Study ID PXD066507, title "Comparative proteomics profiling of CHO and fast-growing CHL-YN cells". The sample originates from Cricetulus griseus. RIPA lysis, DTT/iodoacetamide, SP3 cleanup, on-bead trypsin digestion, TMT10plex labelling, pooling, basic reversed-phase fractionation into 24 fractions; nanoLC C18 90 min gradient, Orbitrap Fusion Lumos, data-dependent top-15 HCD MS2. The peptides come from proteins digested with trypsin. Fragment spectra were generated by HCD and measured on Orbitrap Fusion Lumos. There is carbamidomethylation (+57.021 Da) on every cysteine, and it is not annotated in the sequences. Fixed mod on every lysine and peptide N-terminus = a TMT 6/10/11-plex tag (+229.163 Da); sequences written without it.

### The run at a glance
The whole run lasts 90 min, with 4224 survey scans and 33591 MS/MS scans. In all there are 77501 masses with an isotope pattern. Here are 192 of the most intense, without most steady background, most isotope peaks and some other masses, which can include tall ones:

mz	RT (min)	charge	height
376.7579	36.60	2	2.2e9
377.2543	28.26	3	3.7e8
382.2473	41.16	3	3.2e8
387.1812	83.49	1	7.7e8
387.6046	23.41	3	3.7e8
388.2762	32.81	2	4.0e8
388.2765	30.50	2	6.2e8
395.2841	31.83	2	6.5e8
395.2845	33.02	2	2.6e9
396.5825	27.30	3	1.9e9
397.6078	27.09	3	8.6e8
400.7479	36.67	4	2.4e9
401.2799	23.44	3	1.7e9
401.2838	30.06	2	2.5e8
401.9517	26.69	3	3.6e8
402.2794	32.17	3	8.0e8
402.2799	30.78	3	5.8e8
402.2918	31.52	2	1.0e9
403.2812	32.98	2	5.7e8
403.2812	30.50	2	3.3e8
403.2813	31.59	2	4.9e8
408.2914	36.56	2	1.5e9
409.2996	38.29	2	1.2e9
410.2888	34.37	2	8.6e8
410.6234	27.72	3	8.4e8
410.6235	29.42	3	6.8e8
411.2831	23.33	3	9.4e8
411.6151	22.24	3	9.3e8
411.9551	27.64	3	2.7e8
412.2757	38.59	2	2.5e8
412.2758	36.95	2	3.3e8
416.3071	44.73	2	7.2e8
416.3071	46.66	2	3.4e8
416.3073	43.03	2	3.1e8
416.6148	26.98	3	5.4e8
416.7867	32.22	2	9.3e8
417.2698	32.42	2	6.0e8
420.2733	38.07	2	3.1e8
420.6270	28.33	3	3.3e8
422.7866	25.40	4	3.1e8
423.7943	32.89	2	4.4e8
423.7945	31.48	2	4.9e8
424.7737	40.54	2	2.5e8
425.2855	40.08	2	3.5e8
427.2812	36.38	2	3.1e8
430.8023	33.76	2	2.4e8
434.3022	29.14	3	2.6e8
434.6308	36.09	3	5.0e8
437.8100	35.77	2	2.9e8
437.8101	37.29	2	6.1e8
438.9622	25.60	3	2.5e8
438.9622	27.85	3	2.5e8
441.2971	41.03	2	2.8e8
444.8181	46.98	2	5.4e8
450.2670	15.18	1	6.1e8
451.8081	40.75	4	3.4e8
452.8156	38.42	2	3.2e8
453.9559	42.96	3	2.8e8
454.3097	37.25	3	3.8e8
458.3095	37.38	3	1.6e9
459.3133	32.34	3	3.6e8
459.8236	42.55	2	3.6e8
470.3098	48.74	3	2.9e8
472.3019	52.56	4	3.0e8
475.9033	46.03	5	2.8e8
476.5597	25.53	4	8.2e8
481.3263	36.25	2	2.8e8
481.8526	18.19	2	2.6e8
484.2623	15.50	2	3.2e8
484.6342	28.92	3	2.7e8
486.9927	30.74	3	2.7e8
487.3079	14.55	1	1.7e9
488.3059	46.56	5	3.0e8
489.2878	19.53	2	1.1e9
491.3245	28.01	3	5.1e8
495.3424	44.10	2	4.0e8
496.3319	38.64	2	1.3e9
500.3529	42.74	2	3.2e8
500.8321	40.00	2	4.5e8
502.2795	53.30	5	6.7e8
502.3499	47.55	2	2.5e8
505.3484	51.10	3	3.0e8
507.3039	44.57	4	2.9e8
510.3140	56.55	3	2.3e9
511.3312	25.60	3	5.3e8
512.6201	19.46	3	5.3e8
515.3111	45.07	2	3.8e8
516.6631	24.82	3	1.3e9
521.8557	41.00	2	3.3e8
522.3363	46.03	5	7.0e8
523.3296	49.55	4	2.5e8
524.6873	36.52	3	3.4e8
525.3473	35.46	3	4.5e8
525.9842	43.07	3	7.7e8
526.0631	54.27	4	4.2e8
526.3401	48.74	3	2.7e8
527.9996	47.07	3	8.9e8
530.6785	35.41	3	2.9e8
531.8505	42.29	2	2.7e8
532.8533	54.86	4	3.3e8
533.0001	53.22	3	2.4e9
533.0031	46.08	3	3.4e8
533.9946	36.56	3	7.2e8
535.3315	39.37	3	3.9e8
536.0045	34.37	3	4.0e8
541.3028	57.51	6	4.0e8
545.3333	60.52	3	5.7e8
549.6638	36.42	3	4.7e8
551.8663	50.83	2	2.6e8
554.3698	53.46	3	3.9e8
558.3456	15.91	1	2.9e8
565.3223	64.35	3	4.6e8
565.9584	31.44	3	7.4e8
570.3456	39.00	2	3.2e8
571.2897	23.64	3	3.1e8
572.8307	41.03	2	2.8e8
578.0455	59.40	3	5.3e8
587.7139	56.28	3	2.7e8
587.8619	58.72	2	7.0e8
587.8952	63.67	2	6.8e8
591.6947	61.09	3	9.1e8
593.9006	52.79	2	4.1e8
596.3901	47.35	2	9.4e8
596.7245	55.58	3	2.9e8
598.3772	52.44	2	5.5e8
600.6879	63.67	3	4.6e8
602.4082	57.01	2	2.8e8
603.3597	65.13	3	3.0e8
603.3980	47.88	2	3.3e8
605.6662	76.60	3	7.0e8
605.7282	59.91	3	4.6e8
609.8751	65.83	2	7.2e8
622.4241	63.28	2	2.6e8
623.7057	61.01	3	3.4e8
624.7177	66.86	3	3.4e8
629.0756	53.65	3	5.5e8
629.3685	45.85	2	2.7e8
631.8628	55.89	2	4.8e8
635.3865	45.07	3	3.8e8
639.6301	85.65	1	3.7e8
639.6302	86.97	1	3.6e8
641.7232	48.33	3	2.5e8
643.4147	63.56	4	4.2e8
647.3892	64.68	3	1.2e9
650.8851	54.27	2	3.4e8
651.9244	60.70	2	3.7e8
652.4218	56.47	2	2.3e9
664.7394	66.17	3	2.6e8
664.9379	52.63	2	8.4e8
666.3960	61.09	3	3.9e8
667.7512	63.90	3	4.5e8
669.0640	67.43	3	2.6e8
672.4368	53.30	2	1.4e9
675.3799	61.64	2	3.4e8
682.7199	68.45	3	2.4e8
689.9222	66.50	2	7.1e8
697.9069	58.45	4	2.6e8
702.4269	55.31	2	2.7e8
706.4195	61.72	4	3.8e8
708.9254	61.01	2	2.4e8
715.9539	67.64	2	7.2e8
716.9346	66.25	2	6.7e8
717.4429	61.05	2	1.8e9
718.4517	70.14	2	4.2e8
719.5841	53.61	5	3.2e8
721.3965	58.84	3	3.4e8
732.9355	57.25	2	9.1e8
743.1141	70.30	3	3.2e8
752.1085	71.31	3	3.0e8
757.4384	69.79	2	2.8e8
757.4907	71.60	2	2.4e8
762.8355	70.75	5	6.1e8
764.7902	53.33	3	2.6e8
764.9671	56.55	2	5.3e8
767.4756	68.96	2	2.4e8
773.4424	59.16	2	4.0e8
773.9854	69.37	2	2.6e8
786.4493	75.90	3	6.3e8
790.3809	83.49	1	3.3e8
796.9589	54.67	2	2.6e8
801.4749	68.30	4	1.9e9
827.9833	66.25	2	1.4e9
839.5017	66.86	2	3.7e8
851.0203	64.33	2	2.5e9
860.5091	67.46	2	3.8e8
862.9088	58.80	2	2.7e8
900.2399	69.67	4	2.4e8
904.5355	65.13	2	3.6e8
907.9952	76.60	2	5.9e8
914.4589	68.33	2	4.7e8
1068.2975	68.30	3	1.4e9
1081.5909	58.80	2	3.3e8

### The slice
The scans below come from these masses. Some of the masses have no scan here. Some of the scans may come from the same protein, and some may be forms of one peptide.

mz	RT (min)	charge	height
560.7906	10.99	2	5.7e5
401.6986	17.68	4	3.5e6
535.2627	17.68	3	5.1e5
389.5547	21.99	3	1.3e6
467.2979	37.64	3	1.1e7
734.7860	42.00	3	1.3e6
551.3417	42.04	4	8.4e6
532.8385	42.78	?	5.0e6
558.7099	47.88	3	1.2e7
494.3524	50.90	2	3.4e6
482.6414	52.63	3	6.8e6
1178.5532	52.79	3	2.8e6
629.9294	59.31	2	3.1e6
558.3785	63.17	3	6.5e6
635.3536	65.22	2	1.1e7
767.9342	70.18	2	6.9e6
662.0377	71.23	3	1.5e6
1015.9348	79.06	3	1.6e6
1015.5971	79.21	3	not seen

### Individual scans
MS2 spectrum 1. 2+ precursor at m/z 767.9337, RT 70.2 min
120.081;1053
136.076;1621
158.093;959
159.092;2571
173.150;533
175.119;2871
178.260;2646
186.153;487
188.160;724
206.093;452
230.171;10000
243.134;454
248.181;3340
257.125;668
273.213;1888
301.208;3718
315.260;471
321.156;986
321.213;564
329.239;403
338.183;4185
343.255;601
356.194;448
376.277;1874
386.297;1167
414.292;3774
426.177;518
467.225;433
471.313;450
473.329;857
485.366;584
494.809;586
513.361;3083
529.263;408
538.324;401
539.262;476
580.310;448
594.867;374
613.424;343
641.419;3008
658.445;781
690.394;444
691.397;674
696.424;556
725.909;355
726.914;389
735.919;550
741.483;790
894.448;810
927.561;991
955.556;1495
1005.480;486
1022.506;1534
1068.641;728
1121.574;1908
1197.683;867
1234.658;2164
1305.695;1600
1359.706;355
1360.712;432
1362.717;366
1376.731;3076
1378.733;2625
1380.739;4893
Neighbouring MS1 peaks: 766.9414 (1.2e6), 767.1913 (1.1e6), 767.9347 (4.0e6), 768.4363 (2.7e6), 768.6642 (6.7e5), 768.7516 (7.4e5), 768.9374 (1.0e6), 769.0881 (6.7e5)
Fragment assignments:
ion	m/z
immonium Y	136.076
y1-17	158.093
immonium W	159.092
y1	175.119
intact tag	230.171
internal LE	243.134
internal QQ	257.125
a1	273.213
b1	301.208
y2-17	321.156
y2	338.183
internal VQQ	356.194
a2	386.297
b2	414.292
y3	467.225
a3	485.366
b3	513.361
y4	580.310
a4	613.424
b4	641.419
y6	894.448
a6	927.561
b6	955.556
y7-17	1005.480
y7	1022.506
b7	1068.641
y8	1121.574
b8	1197.683
y9	1234.658
Matches:
* ALVQQWLEYR [99%]
Protein: Eukaryotic translation elongation factor 1 epsilon-1 (EEF1E1, P70102)

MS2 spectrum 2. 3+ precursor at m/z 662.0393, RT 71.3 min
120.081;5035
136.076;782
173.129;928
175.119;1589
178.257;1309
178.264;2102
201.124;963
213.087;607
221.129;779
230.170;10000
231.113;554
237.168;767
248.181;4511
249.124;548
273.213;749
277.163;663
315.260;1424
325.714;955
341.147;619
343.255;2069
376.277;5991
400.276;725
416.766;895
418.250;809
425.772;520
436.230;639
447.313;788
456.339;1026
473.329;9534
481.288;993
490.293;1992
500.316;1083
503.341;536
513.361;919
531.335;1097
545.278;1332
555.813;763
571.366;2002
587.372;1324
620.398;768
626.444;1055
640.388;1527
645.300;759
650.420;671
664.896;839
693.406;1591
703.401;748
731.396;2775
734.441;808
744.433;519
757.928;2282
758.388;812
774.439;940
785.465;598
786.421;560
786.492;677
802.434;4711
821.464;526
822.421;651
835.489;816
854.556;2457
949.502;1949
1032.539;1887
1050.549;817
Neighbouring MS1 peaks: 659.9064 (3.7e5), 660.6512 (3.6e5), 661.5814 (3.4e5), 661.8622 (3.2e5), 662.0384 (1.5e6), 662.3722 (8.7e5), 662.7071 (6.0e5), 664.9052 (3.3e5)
Fragment assignments:
ion	m/z
immonium F	120.081
internal TV-28	173.129
internal TV	201.124
internal FT-28	221.129
intact tag	230.170
internal FT-18	231.113
y2^2+	237.168
internal FT	249.124
a1	315.260
b1	343.255
y1	376.277
y5^2+	418.250
b2	456.339
y2	473.329
b3	571.366
y3	587.372
a4	703.401
b4	731.396
y4	734.441
a5	774.439
b5	802.434
y5	835.489
b6	949.502
b7-18	1032.539
b7	1050.549
Matches:
* IIDCAFTVTFNPK [99%]
Protein: Methionine aminopeptidase 2 (Metap2, G3HBJ9)

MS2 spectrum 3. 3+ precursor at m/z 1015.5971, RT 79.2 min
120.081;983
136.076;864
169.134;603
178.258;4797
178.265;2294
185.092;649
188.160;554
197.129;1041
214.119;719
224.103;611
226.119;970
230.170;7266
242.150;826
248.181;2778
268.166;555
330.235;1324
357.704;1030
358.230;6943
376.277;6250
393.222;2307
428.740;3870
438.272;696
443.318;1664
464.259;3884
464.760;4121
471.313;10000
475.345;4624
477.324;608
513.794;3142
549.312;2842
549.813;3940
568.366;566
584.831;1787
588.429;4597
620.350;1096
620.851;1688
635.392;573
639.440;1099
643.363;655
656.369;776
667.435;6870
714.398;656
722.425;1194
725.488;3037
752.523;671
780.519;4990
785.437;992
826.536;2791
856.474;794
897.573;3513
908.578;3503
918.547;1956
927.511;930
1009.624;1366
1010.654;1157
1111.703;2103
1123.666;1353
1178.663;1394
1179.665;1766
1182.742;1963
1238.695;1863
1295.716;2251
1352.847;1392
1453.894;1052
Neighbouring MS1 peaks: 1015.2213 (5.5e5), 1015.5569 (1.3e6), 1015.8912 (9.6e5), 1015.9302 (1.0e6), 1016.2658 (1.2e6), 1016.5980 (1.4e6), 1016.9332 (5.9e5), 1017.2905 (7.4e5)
Fragment assignments:
ion	m/z
internal PV-28	169.134
internal PS	185.092
internal PV	197.129
intact tag	230.170
internal LQ	242.150
a1	330.235
b1	358.230
y1	376.277
internal PVLQ	438.272
a2	443.318
b2	471.313
y2	475.345
b3	568.366
y3	588.429
a4	639.440
b4	667.435
y4	725.488
a5	752.523
b5	780.519
y5	826.536
y6	897.573
b6	908.578
b7	1009.624
y7	1010.654
y8	1111.703
b8	1123.666
y9	1182.742
y11	1352.847
y12	1453.894
Matches:
* QIPVLQTNNGPSLTGLATIATHLVK [99%]
Protein: Eukaryotic translation elongation factor 1 epsilon-1 (EEF1E1, P70102)
Probably mixed in: EAAAAAAAAVAAAAAAAAAAEPYPVSGTTK [z=3] - y2 477.324, y4 635.392, b5 643.363, b6 714.398, y5 722.425, b7 785.437, b8 856.474, y7 918.547, b9 927.511, y9 1178.663

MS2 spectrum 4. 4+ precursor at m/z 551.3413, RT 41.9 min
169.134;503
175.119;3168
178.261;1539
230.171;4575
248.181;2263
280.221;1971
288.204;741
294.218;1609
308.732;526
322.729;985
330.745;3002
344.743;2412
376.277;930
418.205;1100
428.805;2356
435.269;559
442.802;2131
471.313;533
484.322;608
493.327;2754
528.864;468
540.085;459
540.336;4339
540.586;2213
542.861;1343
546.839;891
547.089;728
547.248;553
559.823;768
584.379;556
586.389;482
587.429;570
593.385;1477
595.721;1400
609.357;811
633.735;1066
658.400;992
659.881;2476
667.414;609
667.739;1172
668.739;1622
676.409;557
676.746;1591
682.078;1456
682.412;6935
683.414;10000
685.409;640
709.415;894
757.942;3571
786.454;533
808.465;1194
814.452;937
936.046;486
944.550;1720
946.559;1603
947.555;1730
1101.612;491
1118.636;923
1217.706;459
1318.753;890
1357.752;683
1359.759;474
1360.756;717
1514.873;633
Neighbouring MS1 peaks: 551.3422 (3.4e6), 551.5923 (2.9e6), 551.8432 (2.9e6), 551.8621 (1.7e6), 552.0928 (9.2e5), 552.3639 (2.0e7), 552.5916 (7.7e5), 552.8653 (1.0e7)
Fragment assignments:
ion	m/z
y1	175.119
intact tag	230.171
b1^2+	294.218
b2^2+	344.743
y3	418.205
b4^2+	442.802
b5-18^2+	484.322
b5^2+	493.327
b6^2+	542.861
precursor-18^4+	546.839
precursor-17^4+	547.089
y4	547.248
y7^2+	559.823
b7-18^2+	584.379
b1	587.429
b7^2+	593.385
b10^3+	595.721
y8^2+	609.357
b11^3+	633.735
y9^2+	659.881
b12^3+	676.746
y10^2+	709.415
y11^2+	757.942
y12^2+	808.465
y7-17	1101.612
y7	1118.636
y8	1217.706
y9	1318.753
y11	1514.873
Matches:
* KTPVTVTLKENER [99%]
Protein: Hypoxia up-regulated protein 1 (HYOU1, Q60432)

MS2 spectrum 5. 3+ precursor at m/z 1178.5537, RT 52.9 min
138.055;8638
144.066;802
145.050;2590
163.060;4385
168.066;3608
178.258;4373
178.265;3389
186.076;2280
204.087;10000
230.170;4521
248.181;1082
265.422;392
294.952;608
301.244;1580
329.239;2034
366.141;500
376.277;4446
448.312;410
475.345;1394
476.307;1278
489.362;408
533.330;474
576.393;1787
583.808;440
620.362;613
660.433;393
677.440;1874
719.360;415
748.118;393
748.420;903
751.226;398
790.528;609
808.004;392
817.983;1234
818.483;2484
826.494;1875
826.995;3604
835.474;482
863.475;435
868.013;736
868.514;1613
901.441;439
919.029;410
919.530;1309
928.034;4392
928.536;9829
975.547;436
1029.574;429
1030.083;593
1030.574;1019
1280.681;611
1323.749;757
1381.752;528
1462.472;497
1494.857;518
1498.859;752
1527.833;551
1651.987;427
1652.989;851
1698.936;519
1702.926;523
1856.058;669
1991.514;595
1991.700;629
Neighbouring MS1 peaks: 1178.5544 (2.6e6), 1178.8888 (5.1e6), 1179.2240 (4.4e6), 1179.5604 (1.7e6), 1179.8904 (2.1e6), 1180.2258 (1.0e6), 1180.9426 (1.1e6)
Fragment assignments:
ion	m/z
HexNAc fragment oxonium	138.055
HexNAc fragment oxonium	144.066
HexNAc-2H2O oxonium	168.066
HexNAc-H2O oxonium	186.076
HexNAc oxonium	204.087
intact tag	230.170
a1	301.244
b1	329.239
HexHexNAc oxonium	366.141
y1	376.277
a2	448.312
y2	475.345
b2	476.307
b3	533.330
y3	576.393
b4	620.362
y4	677.440
b5	748.420
y5	790.528
Y0^2+	826.494
Y0^2+ M+1	826.995
Y1^2+	928.034
b7	975.547
Y2^2+	1029.574
Y2^2+ M+1	1030.083
y10	1323.749
Y0	1651.987
Matches:
* VFGSQNLTTVK with an N-glycan of about 1882 Da, composition not settled [90%]
Protein: Hypoxia up-regulated protein 1 (HYOU1, Q60432)

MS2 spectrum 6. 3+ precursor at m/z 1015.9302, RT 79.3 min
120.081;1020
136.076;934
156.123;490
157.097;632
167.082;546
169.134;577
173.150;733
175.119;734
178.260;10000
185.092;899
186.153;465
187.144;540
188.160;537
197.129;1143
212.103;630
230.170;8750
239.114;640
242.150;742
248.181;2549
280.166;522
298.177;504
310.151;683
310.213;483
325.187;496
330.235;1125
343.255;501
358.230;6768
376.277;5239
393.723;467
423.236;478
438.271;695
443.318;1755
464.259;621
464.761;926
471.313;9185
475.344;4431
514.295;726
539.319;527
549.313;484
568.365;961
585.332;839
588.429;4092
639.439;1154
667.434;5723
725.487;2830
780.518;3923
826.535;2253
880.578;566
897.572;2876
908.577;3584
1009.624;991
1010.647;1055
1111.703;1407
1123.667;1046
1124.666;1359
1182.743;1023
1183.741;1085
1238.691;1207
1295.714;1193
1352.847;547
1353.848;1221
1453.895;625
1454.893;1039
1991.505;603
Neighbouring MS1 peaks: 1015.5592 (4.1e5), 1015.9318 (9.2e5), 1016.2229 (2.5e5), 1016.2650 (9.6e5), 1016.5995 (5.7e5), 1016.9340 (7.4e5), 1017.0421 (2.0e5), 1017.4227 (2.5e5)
Relative to scan 3, the neutral mass is about 1.00 Da heavier. The peaks in common include that scan's y4, y5, y6, y7, y8, y9, y11 and y12.
Fragment assignments:
ion	m/z
internal PS-28	157.097
internal PS-18	167.082
internal PV-28	169.134
internal PS	185.092
internal PV	197.129
intact tag	230.170
internal TH	239.114
internal LQ	242.150
internal PSL-18	280.166
internal PSL	298.177
internal ATH	310.151
internal IPV	310.213
a1	330.235
b1	358.230
y1	376.277
internal IATH	423.236
internal PVLQ	438.271
a2	443.318
b2	471.313
y2	475.344
internal PVLQT	539.319
b3	568.365
y3	588.429
a4	639.439
b4	667.434
y4	725.487
b5	780.518
y5	826.535
a6	880.578
y6	897.572
b6	908.577
b7	1009.624
y7	1010.647
y8	1111.703
b8	1123.667
b8 M+1	1124.666
y9	1182.743
y9 M+1	1183.741
b9	1238.691
b10	1295.714
y11	1352.847
y12	1453.895
y12 M+1	1454.893
Matches:
* QIPVLQTNN[Deamidated]GPSLTGLATIATHLVK [80%]
* QIPVLQTN[Deamidated]NGPSLTGLATIATHLVK [10%]
Protein: Eukaryotic translation elongation factor 1 epsilon-1 (EEF1E1, P70102)

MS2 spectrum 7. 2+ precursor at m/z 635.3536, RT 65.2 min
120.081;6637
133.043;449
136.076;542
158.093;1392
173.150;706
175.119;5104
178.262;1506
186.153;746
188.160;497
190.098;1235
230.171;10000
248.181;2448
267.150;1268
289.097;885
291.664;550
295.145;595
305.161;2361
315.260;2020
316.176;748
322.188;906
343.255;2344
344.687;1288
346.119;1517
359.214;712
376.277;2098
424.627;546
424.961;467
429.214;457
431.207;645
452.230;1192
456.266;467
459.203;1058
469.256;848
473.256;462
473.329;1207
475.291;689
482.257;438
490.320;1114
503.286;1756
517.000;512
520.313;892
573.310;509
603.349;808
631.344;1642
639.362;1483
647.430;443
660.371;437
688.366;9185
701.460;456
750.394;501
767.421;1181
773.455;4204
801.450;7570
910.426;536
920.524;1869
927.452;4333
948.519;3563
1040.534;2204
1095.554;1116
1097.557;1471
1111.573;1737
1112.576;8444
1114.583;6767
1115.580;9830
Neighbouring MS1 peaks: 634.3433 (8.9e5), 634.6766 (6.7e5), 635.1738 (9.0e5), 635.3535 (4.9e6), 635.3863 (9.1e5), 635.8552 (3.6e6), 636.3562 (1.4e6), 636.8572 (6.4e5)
Fragment assignments:
ion	m/z
immonium F	120.081
immonium C(cam)	133.043
y1-17	158.093
y1	175.119
intact tag	230.171
internal FF-28	267.150
internal CQ	289.097
internal FF	295.145
y2-17	305.161
a1	315.260
y2	322.188
b1	343.255
internal CQG	346.119
y3-17	452.230
internal CQGL	459.203
y3	469.256
a2	475.291
b2	503.286
a3	603.349
b3	631.344
y5	639.362
a4	660.371
b4	688.366
y6-17	750.394
y6	767.421
a5	773.455
b5	801.450
y7-17	910.426
a6	920.524
y7	927.452
b6	948.519
Matches:
* LCQGLFFR [99%]
Protein: Hypoxia up-regulated protein 1 (HYOU1, Q60432)

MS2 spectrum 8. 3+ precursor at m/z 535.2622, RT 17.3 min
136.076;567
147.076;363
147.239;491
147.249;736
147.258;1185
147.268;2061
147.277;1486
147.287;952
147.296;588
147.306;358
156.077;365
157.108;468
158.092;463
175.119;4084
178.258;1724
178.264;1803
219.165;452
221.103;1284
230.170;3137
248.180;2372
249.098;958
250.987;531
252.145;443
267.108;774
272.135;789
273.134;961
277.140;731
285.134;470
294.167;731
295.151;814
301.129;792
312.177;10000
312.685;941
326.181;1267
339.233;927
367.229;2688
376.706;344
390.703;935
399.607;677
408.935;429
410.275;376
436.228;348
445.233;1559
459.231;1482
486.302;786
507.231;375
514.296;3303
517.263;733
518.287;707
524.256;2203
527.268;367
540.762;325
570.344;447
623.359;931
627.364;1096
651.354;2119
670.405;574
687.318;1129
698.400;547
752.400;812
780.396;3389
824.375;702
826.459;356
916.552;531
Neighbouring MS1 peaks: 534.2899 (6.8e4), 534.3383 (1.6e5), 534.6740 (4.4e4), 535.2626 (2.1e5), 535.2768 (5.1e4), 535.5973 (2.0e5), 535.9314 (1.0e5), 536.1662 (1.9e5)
Fragment assignments:
ion	m/z
immonium Y	136.076
y1-18	157.108
y1-17	158.092
y1	175.119
intact tag	230.170
internal HE-18	249.098
internal HE	267.108
internal HY-28	273.134
internal FH	285.134
y2-18	294.167
y2-17	295.151
internal HY	301.129
y2	312.177
b3^2+	326.181
a1	339.233
b1	367.229
b4^2+	390.703
b5^2+	459.231
a2	486.302
y4-17	507.231
b2	514.296
y4	524.256
b6^2+	540.762
a3	623.359
b3	651.354
y5	687.318
a4	752.400
b4	780.396
y6	824.375
Matches:
* HFHEHYPDHR [99%]
Protein: Terpene cyclase/mutase family member (Lss, G3H8Y0)

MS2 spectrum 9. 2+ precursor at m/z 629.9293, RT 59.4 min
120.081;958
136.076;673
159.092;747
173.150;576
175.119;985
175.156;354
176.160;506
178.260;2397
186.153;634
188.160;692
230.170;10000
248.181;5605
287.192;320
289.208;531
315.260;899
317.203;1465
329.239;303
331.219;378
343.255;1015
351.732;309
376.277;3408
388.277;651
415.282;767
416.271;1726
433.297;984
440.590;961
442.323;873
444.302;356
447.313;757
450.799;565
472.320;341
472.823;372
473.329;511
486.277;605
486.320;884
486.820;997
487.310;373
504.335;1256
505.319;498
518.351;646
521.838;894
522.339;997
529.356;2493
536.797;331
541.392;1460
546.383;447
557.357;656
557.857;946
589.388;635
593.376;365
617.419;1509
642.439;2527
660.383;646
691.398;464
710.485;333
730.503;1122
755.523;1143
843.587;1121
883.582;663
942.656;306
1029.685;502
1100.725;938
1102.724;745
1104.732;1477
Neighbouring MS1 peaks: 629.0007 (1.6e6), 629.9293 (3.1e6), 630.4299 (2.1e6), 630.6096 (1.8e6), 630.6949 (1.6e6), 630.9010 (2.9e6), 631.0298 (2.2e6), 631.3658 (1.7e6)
Fragment assignments:
ion	m/z
intact tag	230.170
a1	289.208
b1	317.203
y1	376.277
a2	388.277
b2	416.271
y2-17	487.310
y2	504.335
b3	529.356
y3	617.419
b4	642.439
y4	730.503
b5	755.523
y5	843.587
b6	883.582
y6	942.656
Matches:
* SVLLLQK [99%]
Protein: Terpene cyclase/mutase family member (Lss, G3H8Y0)

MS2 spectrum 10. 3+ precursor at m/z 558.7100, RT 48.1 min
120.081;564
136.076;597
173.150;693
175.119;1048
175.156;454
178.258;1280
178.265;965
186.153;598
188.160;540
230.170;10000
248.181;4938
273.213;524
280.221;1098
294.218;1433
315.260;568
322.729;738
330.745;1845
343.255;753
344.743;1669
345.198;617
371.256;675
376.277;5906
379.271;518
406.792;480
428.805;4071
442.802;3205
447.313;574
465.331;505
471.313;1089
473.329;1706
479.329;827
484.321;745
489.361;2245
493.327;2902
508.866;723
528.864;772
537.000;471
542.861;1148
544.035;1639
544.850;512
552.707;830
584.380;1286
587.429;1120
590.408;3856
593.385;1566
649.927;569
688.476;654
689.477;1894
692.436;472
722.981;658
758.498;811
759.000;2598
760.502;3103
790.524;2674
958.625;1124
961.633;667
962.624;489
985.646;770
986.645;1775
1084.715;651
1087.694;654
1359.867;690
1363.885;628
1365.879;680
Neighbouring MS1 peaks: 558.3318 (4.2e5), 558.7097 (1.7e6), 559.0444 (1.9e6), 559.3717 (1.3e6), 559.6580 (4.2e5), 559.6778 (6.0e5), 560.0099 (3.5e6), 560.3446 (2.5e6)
Compared with scan 4, the neutral mass is about 528.23 Da lighter. Shared peaks include that scan's b1, b1^2+, b2^2+, b4^2+, b5^2+, b6^2+ and b7^2+. Shifted by that mass: that scan's y7 to 590.408 (y3 here), y8 to 689.477 (y4 here), y9 to 790.524 (y5 here), y11 to 986.645 (y7 here).
Fragment assignments:
ion	m/z
intact tag	230.170
b1^2+	294.218
b2^2+	344.743
y1	376.277
b4^2+	442.802
b5-18^2+	484.321
y2	489.361
b5^2+	493.327
b6^2+	542.861
precursor-18^3+	552.707
b7-18^2+	584.380
b1	587.429
y3	590.408
b7^2+	593.385
b8^2+	649.927
b2	688.476
y4	689.477
y5	790.524
b5	985.646
y7	986.645
b6	1084.715
y8	1087.694
Matches:
* KTPVTVTLK [99%]
Protein: Hypoxia up-regulated protein 1 (HYOU1, Q60432)

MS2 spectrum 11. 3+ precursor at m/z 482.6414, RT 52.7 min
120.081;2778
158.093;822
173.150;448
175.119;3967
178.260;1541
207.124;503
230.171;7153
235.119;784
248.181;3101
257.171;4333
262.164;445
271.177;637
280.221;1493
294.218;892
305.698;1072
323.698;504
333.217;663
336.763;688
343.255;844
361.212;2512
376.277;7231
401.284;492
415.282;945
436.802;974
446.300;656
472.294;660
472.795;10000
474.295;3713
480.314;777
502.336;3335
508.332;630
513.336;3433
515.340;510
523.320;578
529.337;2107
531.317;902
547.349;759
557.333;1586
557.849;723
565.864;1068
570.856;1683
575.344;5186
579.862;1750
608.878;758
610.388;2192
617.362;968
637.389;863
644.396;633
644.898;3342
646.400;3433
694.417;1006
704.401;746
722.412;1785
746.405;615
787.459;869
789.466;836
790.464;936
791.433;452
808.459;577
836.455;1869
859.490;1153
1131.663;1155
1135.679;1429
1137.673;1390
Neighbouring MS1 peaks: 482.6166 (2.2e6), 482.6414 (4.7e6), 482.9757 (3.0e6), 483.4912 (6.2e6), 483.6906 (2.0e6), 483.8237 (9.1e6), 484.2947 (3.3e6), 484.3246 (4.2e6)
Fragment assignments:
ion	m/z
y1-17	158.093
y1	175.119
intact tag	230.171
y2-17	271.177
b1^2+	294.218
b3^2+	415.282
b4^2+	472.795
y4	502.336
b5^2+	529.337
b6-18^2+	570.856
b6^2+	579.862
y5	617.362
y6	746.405
y7	859.490
Matches:
* KLEDLTLR [99%]
Protein: Hypoxia up-regulated protein 1 (HYOU1, Q60432)

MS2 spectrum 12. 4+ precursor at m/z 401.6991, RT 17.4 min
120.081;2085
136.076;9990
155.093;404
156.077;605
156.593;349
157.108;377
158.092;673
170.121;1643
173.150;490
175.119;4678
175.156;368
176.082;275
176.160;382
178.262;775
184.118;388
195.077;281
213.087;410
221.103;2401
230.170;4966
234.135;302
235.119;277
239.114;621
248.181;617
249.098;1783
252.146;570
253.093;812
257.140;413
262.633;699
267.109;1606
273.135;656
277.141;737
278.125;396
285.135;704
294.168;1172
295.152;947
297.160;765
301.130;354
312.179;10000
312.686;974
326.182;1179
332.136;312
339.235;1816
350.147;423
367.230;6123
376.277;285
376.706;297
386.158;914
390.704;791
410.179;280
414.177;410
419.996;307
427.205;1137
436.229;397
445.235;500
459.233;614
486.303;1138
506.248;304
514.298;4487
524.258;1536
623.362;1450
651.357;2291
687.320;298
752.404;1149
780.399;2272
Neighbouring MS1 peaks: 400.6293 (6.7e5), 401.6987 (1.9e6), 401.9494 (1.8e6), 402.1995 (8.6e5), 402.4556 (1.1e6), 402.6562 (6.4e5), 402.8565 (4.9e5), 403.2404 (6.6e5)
Same neutral mass as scan 8, in a different charge state and at about the same time. Recurring here: that scan's b3^2+, b4, b4^2+, b5^2+, y1, y2, y4 and y5.
Fragment assignments:
ion	m/z
immonium F	120.081
immonium Y	136.076
y2^2+	156.593
y1-18	157.108
y1-17	158.092
y1	175.119
b1^2+	184.118
internal PD	213.087
intact tag	230.170
internal HE-28	239.114
internal HE-18	249.098
internal DH	253.093
internal FH-28	257.140
y4^2+	262.633
internal HE	267.109
internal HY-28	273.135
internal FH	285.135
y2-18	294.168
y2-17	295.152
internal HY	301.130
y2	312.179
b3^2+	326.182
a1	339.235
internal PDH	350.147
b1	367.230
b4^2+	390.704
y3-17	410.179
internal FHE	414.177
y3	427.205
b5^2+	459.233
a2	486.303
y4-18	506.248
b2	514.298
y4	524.258
a3	623.362
b3	651.357
y5	687.320
a4	752.404
b4	780.399
Matches:
* HFHEHYPDHR [99%]
Protein: Terpene cyclase/mutase family member (Lss, G3H8Y0)

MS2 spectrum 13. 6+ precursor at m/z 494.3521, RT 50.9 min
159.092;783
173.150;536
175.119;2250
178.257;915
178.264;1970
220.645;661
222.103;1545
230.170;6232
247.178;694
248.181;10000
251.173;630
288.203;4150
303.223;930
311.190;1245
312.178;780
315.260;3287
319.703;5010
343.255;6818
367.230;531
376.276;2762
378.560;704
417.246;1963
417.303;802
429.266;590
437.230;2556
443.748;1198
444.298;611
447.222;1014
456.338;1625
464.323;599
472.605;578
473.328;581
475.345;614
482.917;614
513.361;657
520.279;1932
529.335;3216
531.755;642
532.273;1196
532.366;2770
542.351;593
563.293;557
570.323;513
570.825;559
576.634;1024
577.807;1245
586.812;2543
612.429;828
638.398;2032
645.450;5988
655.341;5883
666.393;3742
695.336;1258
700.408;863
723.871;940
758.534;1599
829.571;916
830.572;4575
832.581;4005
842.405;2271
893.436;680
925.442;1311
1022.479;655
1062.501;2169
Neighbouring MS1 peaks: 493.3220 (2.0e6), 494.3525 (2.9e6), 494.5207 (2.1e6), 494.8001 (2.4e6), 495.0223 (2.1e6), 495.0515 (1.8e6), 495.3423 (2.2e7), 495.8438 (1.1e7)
Fragment assignments: none
Matches: no peptide assigned

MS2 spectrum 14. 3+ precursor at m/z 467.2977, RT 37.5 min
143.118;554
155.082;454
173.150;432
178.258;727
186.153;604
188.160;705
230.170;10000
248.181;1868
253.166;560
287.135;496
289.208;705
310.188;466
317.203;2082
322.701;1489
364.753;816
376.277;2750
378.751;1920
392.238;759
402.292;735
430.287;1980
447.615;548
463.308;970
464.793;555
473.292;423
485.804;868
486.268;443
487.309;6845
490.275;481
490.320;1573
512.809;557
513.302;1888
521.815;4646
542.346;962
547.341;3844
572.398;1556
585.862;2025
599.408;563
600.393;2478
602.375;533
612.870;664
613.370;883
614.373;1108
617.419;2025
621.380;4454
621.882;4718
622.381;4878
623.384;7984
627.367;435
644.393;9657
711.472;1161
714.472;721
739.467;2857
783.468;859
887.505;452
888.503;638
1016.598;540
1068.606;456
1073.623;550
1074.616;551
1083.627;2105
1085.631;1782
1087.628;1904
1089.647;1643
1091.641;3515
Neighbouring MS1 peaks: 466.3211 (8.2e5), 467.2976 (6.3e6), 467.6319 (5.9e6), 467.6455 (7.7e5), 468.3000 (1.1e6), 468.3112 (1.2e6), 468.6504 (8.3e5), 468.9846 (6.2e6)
Fragment assignments:
ion	m/z
intact tag	230.170
a1	289.208
b1	317.203
y4^2+	322.701
y1	376.277
b5^2+	378.751
y5-17^2+	392.238
a2	402.292
b2	430.287
y2-17	473.292
y7^2+	485.804
b3	487.309
y2	490.320
b8^2+	512.809
y8^2+	542.346
y3	547.341
a4	572.398
b4	600.393
y4-17	627.367
y4	644.393
b5-17	739.467
y5-17	783.468
Matches:
* SLGLRPGNK [99%]
Protein: Eukaryotic translation elongation factor 1 epsilon-1 (EEF1E1, P70102)

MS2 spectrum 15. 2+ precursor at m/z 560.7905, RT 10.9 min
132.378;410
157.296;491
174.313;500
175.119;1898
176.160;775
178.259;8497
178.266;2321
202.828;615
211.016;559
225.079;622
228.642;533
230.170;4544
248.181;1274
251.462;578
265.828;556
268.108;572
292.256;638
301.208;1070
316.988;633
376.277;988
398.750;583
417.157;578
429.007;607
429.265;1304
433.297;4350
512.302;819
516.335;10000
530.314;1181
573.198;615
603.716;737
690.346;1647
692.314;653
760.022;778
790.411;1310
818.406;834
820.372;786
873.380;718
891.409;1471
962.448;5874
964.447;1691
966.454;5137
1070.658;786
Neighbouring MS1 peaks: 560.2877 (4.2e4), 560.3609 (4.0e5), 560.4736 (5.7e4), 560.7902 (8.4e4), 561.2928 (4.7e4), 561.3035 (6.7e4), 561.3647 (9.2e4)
Fragment assignments:
ion	m/z
y1	175.119
intact tag	230.170
b1	301.208
b2	429.265
b3-18	512.302
b3	530.314
b4	690.346
y5	692.314
a5	790.411
b5	818.406
y6	820.372
Matches:
* AQTCQQR [90%]
Protein: Oxysterol-binding protein (Osbpl1a, A0A9J7JF63)

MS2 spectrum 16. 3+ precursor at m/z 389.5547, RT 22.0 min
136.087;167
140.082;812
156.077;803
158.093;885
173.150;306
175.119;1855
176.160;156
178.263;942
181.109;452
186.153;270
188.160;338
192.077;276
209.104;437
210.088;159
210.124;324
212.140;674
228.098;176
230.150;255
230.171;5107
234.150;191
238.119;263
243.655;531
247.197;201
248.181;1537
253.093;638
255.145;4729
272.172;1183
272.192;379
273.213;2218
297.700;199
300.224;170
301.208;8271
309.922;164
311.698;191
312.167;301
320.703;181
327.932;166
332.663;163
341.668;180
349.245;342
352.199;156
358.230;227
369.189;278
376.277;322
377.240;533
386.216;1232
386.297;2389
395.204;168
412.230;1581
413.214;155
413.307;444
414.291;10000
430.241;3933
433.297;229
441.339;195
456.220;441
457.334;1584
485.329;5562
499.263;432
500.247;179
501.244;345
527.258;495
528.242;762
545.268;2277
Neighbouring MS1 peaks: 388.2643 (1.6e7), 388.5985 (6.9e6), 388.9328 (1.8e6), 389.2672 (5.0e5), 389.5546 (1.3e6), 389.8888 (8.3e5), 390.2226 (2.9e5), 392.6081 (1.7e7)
Fragment assignments:
ion	m/z
y1-17	158.093
y1	175.119
internal AH-28	181.109
internal AH	209.104
intact tag	230.171
internal HN[Deamidated]	253.093
y2-17	255.145
y2	272.172
a1	273.213
b1	301.208
b4^2+	311.698
y6-18^2+	332.663
y6^2+	341.668
a2	386.297
y4-18	412.230
y4-17	413.214
b2	414.291
y4	430.241
a3	457.334
b3	485.329
y5-18	527.258
y5-17	528.242
y5	545.268
Matches:
* ALAHN[Deamidated]GTPR [99%]
Protein: Ras-related GTP-binding protein (Rragc, A0A3L7I8K9)

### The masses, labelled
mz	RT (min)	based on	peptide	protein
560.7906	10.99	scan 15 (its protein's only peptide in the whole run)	AQTCQQR	Osbpl1a (rests on one peptide)
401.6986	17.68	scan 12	HFHEHYPDHR	Lss
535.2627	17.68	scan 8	HFHEHYPDHR	Lss
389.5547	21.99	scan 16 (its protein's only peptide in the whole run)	ALAHN[Deamidated]GTPR	Rragc (rests on one peptide)
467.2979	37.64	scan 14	SLGLRPGNK	EEF1E1
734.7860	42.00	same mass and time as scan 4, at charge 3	KTPVTVTLKENER	HYOU1
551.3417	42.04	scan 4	KTPVTVTLKENER	HYOU1
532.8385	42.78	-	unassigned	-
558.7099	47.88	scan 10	KTPVTVTLK	HYOU1
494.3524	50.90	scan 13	unassigned	-
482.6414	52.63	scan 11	KLEDLTLR	HYOU1
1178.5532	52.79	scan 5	VFGSQNLTTVK plus an N-glycan near 1882 Da; its composition is open	HYOU1
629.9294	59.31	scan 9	SVLLLQK	Lss
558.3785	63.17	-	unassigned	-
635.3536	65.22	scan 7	LCQGLFFR	HYOU1
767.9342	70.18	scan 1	ALVQQWLEYR	EEF1E1
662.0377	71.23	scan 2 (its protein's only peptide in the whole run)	IIDCAFTVTFNPK	Metap2 (rests on one peptide)
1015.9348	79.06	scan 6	QIPVLQTNN[Deamidated]GPSLTGLATIATHLVK (uncertain)	EEF1E1
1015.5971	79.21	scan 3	QIPVLQTNNGPSLTGLATIATHLVK	EEF1E1

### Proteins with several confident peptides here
- Scans 1, 3, 6 and 14: 3 peptides of Eukaryotic translation elongation factor 1 epsilon-1 (EEF1E1, P70102). These scans cover residues 13-21, 29-53 and 69-78 of its 174 residues.
- Scans 4, 5, 7, 10 and 11: 5 peptides of Hypoxia up-regulated protein 1 (HYOU1, Q60432). These scans cover residues 67-79, 510-520, 722-729 and 804-811 of its 999 residues.
- Scans 8, 9 and 12: 2 peptides of Terpene cyclase/mutase family member (Lss, G3H8Y0). These scans cover residues 465-471 and 545-554 of its 734 residues.